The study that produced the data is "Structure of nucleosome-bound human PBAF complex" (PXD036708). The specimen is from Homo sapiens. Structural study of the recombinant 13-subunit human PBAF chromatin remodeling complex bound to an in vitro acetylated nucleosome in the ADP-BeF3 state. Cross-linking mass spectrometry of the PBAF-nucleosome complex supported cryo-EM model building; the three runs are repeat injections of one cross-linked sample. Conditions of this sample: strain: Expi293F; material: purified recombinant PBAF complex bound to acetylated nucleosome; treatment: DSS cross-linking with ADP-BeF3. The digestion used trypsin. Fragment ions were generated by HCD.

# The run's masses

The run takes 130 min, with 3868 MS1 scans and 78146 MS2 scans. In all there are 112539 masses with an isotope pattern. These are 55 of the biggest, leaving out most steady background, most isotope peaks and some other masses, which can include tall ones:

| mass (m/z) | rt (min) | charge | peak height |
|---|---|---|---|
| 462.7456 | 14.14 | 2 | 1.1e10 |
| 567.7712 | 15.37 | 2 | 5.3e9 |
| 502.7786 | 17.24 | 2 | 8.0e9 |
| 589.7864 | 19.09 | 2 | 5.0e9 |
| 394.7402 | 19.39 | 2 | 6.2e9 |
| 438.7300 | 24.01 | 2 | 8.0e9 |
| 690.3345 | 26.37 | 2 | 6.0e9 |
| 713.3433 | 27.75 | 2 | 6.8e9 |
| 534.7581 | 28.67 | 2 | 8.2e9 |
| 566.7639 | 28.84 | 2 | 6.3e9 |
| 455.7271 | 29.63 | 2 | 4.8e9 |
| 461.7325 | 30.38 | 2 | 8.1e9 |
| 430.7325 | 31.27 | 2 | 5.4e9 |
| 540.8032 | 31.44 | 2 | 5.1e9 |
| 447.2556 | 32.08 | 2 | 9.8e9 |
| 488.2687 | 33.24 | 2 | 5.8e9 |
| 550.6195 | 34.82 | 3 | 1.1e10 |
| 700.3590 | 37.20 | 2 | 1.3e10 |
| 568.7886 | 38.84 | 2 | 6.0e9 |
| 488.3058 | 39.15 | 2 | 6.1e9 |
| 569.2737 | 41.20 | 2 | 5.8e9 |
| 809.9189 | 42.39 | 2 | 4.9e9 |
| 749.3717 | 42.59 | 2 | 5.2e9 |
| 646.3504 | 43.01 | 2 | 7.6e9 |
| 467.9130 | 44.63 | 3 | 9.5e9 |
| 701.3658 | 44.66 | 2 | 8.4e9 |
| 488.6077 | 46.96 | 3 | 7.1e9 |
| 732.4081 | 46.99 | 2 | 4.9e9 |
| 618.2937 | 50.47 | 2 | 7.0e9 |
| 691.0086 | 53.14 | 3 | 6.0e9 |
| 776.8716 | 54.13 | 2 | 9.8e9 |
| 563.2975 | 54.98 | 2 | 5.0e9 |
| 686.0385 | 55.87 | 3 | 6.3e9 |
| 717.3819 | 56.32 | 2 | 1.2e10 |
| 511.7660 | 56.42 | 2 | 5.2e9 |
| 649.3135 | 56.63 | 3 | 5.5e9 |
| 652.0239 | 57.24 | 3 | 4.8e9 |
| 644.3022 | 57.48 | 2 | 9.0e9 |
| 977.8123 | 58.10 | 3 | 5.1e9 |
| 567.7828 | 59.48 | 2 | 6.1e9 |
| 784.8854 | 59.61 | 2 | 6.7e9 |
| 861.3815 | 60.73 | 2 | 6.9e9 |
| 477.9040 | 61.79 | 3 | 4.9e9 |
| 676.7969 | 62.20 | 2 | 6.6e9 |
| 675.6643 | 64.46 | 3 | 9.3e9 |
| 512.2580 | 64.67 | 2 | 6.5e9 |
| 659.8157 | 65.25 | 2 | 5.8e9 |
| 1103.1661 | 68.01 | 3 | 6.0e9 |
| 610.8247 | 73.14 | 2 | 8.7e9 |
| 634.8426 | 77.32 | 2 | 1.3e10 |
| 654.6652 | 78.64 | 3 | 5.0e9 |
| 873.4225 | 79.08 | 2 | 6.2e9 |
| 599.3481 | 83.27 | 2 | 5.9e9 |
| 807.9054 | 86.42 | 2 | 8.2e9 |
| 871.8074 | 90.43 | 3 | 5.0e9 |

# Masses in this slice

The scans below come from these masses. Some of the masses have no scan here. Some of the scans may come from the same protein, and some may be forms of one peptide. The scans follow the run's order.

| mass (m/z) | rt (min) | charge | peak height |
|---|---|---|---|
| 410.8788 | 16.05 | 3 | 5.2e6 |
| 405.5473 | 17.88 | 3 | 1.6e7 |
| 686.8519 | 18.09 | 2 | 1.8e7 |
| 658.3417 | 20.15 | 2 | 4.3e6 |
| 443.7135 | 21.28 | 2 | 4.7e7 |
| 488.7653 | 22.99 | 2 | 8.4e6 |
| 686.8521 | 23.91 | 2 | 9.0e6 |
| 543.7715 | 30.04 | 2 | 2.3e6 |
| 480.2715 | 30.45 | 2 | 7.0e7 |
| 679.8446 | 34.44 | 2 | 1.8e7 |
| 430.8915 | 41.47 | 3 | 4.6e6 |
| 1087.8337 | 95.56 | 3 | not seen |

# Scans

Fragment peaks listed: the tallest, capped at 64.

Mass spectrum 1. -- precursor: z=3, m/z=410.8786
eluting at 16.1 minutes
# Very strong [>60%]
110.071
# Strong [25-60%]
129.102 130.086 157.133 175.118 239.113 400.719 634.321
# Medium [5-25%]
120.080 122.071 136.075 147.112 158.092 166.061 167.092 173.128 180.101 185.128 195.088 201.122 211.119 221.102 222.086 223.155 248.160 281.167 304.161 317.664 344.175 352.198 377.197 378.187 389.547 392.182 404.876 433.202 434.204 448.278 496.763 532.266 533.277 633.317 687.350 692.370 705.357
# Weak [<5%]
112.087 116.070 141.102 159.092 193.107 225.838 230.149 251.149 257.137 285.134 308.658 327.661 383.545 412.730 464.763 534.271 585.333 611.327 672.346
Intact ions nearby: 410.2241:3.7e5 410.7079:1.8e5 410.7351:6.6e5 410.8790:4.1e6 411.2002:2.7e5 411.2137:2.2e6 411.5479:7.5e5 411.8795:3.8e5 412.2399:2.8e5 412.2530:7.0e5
Ion assignments: 110.071 = Imm-H | 116.070 = y2-17(2+) | 120.080 = Imm-F | 129.102 = y1-18 | 130.086 = y1-17 | 147.112 = y1 | 211.119 = a2 | 221.102 = b2-18 | 230.149 = y2-18 | 239.113 = b2 | 248.160 = y2 | 352.198 = b3 | 377.197 = y9(3+) | 389.547 = parent-64(3+) | 392.182 = b6(2+) | 404.876 = parent-18(3+) | 448.278 = y4 | 464.763 = y8-64(2+) | 496.763 = y8(2+) | 585.333 = y5
Top hit: THLM[Oxidation]FHTVTK (prob. 0.99)

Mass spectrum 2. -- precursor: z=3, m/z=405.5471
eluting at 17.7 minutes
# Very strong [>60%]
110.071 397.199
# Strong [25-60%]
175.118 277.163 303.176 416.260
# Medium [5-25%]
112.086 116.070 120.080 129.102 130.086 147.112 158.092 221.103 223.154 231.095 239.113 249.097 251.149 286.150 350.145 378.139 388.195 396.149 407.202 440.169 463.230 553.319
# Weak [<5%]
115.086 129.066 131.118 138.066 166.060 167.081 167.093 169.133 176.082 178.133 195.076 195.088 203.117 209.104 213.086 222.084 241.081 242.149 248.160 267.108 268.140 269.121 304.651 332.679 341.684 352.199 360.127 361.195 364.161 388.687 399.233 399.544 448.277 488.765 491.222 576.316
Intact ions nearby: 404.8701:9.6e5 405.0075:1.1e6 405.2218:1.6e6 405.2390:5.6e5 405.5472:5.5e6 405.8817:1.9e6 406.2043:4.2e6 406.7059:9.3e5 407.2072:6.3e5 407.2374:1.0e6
Ion assignments: nothing assigned
Top hit: unknown

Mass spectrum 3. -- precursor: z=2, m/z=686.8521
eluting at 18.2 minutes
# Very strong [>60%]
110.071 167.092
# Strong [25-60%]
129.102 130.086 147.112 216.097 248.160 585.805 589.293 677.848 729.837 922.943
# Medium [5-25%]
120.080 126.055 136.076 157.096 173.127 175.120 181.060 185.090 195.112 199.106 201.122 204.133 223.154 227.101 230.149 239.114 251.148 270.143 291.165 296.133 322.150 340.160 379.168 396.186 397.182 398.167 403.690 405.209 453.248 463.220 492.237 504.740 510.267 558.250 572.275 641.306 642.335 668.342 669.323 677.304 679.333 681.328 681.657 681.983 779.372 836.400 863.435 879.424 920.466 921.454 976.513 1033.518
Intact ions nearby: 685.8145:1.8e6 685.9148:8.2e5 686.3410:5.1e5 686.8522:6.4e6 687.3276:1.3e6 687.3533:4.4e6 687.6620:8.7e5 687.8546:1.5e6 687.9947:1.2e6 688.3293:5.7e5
Against scan 1, the neutral mass is about 142.08 Da heavier. The peaks in common include that scan's y1 and y2. Moved by the same mass, divided by the ion's charge: that scan's b6(2+) to 463.220 (b7(2+) here).
Ion assignments: 110.071 = Imm-H | 120.080 = Imm-F | 129.102 = y1-18 | 130.086 = y1-17 | 147.112 = y1 | 185.090 = b2-18 | 230.149 = y2-18 | 248.160 = y2 | 379.168 = b3-18 | 397.182 = b3 | 463.220 = b7(2+) | 504.740 = b8-18(2+) | 510.267 = b4 | 585.805 = y9(2+) | 641.306 = b5 | 677.848 = parent-18(2+) | 863.435 = y7
Top hit: TTH[Carbamidomethyl]LMFHTVTK (prob. 0.70); or other (prob. 0.30)

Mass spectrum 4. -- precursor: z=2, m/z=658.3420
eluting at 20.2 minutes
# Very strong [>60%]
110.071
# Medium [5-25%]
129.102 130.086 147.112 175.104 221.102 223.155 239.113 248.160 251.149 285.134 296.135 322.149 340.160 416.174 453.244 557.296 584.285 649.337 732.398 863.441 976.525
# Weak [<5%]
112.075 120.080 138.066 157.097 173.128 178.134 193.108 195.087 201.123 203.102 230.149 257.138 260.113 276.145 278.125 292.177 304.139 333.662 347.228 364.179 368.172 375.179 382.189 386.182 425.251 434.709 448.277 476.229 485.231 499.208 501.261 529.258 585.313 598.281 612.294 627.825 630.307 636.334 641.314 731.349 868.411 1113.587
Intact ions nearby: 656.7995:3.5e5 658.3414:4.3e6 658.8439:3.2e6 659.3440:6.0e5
Against scan 1, this peptide measures about 85.06 Da heavier. Shared peaks include that scan's y1, y2 and y4. Shifted by that mass, divided by the ion's charge: that scan's b6(2+) to 434.709 (b7(2+) here).
Ion assignments: 110.071 = Imm-H | 120.080 = Imm-F | 129.102 = y1-18 | 130.086 = y1-17 | 147.112 = y1 | 173.128 = internal-TV-28 | 175.104 = a2 | 201.123 = internal-TV | 203.102 = b2 | 221.102 = internal-TH-18 | 223.155 = internal-HL-28 | 230.149 = y2-18 | 239.113 = internal-TH | 248.160 = y2 | 251.149 = internal-HL | 257.138 = internal-FH-28 | 285.134 = internal-FH | 322.149 = b3-18 | 340.160 = b3 | 347.228 = y3 | 368.172 = internal-FHT-18 | 382.189 = internal-HLM | 386.182 = internal-FHT | 416.174 = internal-MFH | 425.251 = a4 | 434.709 = b7(2+) | 448.277 = y4 | 453.244 = b4 | 476.229 = b8-18(2+) | 485.231 = b8(2+) | 529.258 = internal-HLMF | 557.296 = y9(2+) | 584.285 = b5 | 649.337 = parent-18(2+) | 731.349 = b6 | 732.398 = y6 | 863.441 = y7 | 868.411 = b7 | 976.525 = y8 | 1113.587 = y9
Top hit: TTHLMFHTVTK (prob. 0.99)

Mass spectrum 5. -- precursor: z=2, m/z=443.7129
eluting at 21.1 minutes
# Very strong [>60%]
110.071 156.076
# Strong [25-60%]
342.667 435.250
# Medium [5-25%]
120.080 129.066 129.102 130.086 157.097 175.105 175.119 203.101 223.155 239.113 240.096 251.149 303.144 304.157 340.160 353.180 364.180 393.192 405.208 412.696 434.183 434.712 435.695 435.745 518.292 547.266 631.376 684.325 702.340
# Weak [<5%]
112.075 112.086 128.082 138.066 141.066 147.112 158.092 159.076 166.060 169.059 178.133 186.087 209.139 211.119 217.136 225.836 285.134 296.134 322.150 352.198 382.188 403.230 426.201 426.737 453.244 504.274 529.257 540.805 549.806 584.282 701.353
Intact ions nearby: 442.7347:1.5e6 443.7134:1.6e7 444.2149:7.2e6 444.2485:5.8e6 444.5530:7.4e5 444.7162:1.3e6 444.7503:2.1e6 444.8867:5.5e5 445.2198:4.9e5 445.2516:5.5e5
Compared with scan 4, the neutral mass is about 429.26 Da lighter. The peaks in common include that scan's b2, b3, b4 and b5. Moved by the same mass, divided by the ion's charge: that scan's y6 to 303.144 (y2 here), y7 to 434.183 (y3 here), y8 to 547.266 (y4 here), y9 to 684.325 (y5 here), y9(2+) to 342.667 (y5(2+) here).
Ion assignments: 110.071 = Imm-H | 120.080 = Imm-F | 138.066 = y1-18 | 156.076 = y1 | 175.105 = a2 | 203.101 = b2 | 211.119 = internal-TH-28 | 223.155 = internal-HL-28 | 239.113 = internal-TH | 251.149 = internal-HL | 285.134 = y2-18 | 303.144 = y2 | 322.150 = b3-18 | 340.160 = b3 | 342.667 = y5(2+) | 352.198 = internal-THL | 382.188 = internal-HLM | 393.192 = y6(2+) | 434.183 = y3 | 434.712 = parent-18(2+) | 453.244 = b4 | 529.257 = y4-18 | 547.266 = y4 | 584.282 = b5 | 684.325 = y5
Top hit: TTHLMFH (prob. 0.99)

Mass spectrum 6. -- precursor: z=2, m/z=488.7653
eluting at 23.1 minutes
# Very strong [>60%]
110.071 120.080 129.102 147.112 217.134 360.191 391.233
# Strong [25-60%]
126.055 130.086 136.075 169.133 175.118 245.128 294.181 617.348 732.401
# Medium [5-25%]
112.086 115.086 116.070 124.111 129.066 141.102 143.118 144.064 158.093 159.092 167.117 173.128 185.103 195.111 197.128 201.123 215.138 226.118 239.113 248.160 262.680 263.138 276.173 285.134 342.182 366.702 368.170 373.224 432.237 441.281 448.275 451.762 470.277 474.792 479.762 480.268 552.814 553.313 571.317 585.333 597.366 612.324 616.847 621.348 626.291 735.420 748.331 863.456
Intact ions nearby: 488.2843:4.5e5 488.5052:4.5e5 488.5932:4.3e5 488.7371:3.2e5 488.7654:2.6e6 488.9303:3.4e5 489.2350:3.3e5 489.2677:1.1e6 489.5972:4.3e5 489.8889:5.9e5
Compared with scan 4, the neutral mass is about 339.15 Da lighter. Recurring here: scan 4's y1, y2, y4 and y6. Moved by the same mass: that scan's b5 to 245.128 (b2 here).
Ion assignments: 110.071 = Imm-H | 120.080 = Imm-F | 129.102 = y1-18 | 130.086 = y1-17 | 147.112 = y1 | 217.134 = a2 | 245.128 = b2 | 248.160 = y2 | 366.702 = y6(2+) | 448.275 = y4 | 479.762 = parent-18(2+) | 480.268 = parent-18(2+) M+1 | 585.333 = y5 | 732.401 = y6
Top hit: LMFHTVTK (prob. 0.99)

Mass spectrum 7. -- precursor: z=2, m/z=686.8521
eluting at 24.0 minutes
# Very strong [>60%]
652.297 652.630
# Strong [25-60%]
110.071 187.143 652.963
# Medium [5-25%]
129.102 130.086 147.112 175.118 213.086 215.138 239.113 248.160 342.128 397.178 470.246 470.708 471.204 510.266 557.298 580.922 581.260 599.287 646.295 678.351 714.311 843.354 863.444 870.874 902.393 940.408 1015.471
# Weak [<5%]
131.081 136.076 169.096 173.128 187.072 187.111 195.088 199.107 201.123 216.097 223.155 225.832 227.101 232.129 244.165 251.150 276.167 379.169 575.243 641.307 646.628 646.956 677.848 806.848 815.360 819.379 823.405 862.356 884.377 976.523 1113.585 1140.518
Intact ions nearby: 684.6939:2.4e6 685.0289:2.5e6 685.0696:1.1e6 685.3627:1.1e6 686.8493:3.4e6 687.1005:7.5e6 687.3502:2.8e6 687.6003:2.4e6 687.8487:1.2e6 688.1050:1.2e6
Ion assignments: 110.071 = Imm-H | 129.102 = y1-18 | 130.086 = y1-17 | 131.081 = a1 | 147.112 = y1 | 232.129 = a2 | 248.160 = y2 | 379.169 = b3-18 | 397.178 = b3 | 510.266 = b4 | 557.298 = y9(2+) | 641.307 = b5 | 677.848 = parent-18(2+) | 678.351 = parent-18(2+) M+1 | 863.444 = y7 | 976.523 = y8 | 1113.585 = y9
Top hit: [Carbamidomethyl]-TTHLMFHTVTK (prob. 0.35); or other (prob. 0.65)

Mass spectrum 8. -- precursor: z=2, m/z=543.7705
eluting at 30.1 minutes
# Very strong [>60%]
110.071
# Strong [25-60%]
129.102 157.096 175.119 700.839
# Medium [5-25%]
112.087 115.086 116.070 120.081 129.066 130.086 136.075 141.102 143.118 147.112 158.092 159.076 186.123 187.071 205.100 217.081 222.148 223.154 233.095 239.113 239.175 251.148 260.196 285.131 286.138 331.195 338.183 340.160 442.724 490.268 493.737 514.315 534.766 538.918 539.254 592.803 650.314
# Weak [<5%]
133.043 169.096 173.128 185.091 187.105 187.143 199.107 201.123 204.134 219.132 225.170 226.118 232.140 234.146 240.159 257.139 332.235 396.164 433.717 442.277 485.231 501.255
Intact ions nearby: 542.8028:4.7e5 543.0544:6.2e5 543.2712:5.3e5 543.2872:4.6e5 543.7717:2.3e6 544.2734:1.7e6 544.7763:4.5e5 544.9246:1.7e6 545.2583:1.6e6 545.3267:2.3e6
Ion assignments: 110.071 = Imm-H | 120.081 = Imm-F | 185.091 = b2-18 | 201.123 = y2-18 | 219.132 = y2 | 338.183 = y3-18 | 340.160 = b3 | 433.717 = y7-18(2+) | 442.724 = y7(2+) | 485.231 = b8(2+) | 534.766 = parent-18(2+)
Top hit: TTHLMFHTV (prob. 0.30); or other (prob. 0.70)

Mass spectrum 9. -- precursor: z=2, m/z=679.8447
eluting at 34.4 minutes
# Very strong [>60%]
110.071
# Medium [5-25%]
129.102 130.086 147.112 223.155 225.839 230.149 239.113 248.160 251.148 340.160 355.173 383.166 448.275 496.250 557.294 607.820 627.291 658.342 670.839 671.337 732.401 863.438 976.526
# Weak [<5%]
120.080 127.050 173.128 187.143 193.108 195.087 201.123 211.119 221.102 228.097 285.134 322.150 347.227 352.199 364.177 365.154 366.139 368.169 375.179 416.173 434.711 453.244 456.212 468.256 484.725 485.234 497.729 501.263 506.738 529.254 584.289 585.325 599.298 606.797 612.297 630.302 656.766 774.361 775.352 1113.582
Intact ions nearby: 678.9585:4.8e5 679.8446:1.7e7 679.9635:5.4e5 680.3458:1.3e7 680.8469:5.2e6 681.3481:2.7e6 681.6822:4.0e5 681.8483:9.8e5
Against scan 4, the neutral mass is about 43.01 Da heavier. Recurring here: scan 4's y2, y3, y4, y6, y7, y8, y9 and y9(2+). Shifted by that mass, divided by the ion's charge: that scan's b3 to 383.166, b4 to 496.250, b5 to 627.291, b6 to 774.361, b7(2+) to 456.212.
Ion assignments: 110.071 = Imm-H | 120.080 = Imm-F | 129.102 = y1-18 | 130.086 = y1-17 | 147.112 = y1 | 173.128 = internal-TV-28 | 201.123 = internal-TV | 211.119 = internal-TH-28 | 221.102 = internal-TH-18 | 223.155 = internal-HL-28 | 228.097 = b2-18 | 230.149 = y2-18 | 239.113 = internal-TH | 248.160 = y2 | 251.148 = internal-HL | 285.134 = internal-FH | 347.227 = y3 | 352.199 = internal-THL | 355.173 = a3 | 365.154 = b3-18 | 383.166 = b3 | 416.173 = internal-MFH | 448.275 = y4 | 456.212 = b7(2+) | 468.256 = a4 | 496.250 = b4 | 497.729 = b8-18(2+) | 506.738 = b8(2+) | 529.254 = internal-HLMF | 557.294 = y9(2+) | 599.298 = a5 | 606.797 = b10(2+) | 607.820 = y10(2+) | 627.291 = b5 | 670.839 = parent-18(2+) | 671.337 = parent-17(2+) | 732.401 = y6 | 774.361 = b6 | 863.438 = y7 | 976.526 = y8 | 1113.582 = y9
Top hit: [Carbamyl]-TTHLMFHTVTK (prob. 0.85); or other (prob. 0.15)

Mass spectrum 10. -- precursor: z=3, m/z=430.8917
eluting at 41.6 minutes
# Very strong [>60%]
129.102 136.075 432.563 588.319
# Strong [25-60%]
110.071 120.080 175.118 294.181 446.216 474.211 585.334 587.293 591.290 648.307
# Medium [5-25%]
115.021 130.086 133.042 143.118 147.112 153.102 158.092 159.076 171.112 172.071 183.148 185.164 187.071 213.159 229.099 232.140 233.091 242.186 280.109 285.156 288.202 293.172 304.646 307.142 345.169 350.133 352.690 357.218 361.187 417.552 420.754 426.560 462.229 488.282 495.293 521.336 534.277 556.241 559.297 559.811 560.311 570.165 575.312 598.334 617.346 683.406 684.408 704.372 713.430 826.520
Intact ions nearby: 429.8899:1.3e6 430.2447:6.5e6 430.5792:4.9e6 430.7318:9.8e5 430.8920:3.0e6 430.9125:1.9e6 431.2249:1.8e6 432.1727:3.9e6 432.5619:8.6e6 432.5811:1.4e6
Ion assignments: 129.102 = y1-18 | 130.086 = y1-17 | 133.042 = Imm-C(cam) | 147.112 = y1 | 229.099 = b4-17(2+) | 307.142 = y2 | 345.169 = b3 | 352.690 = y6(2+) | 446.216 = a4 | 474.211 = b4 | 559.297 = a5 | 587.293 = b5 | 591.290 = y5 | 704.372 = y6
Top hit: RGMEILGNLC[Carbamidomethyl]K (prob. 0.99)

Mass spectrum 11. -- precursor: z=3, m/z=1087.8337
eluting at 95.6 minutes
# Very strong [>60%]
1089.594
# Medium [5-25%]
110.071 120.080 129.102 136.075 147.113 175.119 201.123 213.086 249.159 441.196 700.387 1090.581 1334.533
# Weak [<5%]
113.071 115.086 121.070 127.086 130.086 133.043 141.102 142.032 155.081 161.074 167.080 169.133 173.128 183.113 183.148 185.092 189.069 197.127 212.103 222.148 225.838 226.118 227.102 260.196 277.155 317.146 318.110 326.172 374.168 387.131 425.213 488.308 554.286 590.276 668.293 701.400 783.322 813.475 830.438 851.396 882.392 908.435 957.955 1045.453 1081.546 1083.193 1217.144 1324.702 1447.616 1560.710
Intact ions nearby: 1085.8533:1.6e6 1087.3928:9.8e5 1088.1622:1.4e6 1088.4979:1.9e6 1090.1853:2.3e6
Ion assignments: 133.043 = Imm-C(cam) | 136.075 = Imm-Y | 161.074 = a2 | 175.119 = y1 | 189.069 = b2 | 318.110 = b3 | 425.213 = y3 | 668.293 = y5 | 783.322 = y6 | 851.396 = b16(2+) | 882.392 = y7 | 1045.453 = y8 | 1334.533 = y10 | 1447.616 = y11 | 1560.710 = y12
Top hit: GMEILGNLC[Carbamidomethyl]KAEDNGVLIC[Carbamidomethyl]EYVDQDSYR (prob. 0.90)

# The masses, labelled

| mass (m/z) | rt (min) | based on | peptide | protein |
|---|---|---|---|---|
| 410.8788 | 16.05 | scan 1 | THLM[Oxidation]FHTVTK | ARID2 |
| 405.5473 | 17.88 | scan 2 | unassigned | - |
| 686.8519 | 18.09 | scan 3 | TTH[Carbamidomethyl]LMFHTVTK (uncertain) | ARID2, if the peptide is right |
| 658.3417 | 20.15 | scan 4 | TTHLMFHTVTK | ARID2 |
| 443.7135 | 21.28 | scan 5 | TTHLMFH | ARID2 |
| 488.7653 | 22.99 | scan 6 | LMFHTVTK | ARID2 |
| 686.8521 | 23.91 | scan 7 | [Carbamidomethyl]-TTHLMFHTVTK (only a guess) | ARID2, if the peptide is right |
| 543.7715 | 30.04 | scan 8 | TTHLMFHTV (only a guess) | ARID2, if the peptide is right |
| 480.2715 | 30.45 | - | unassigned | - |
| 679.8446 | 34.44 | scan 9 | [Carbamyl]-TTHLMFHTVTK | ARID2 |
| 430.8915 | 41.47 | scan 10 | RGMEILGNLC[Carbamidomethyl]K | ARID2 |
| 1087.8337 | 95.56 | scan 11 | GMEILGNLC[Carbamidomethyl]KAEDNGVLIC[Carbamidomethyl]EYVDQDSYR | ARID2 |

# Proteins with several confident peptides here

- Scans 1, 4, 5, 6, 9, 10 and 11: 6 peptides of AT-rich interactive domain-containing protein 2 (ARID2, Q68CP9). These scans cover residues 351-361 and 373-401 of its 1835 residues. Scans 3, 7 and 8 may belong here too.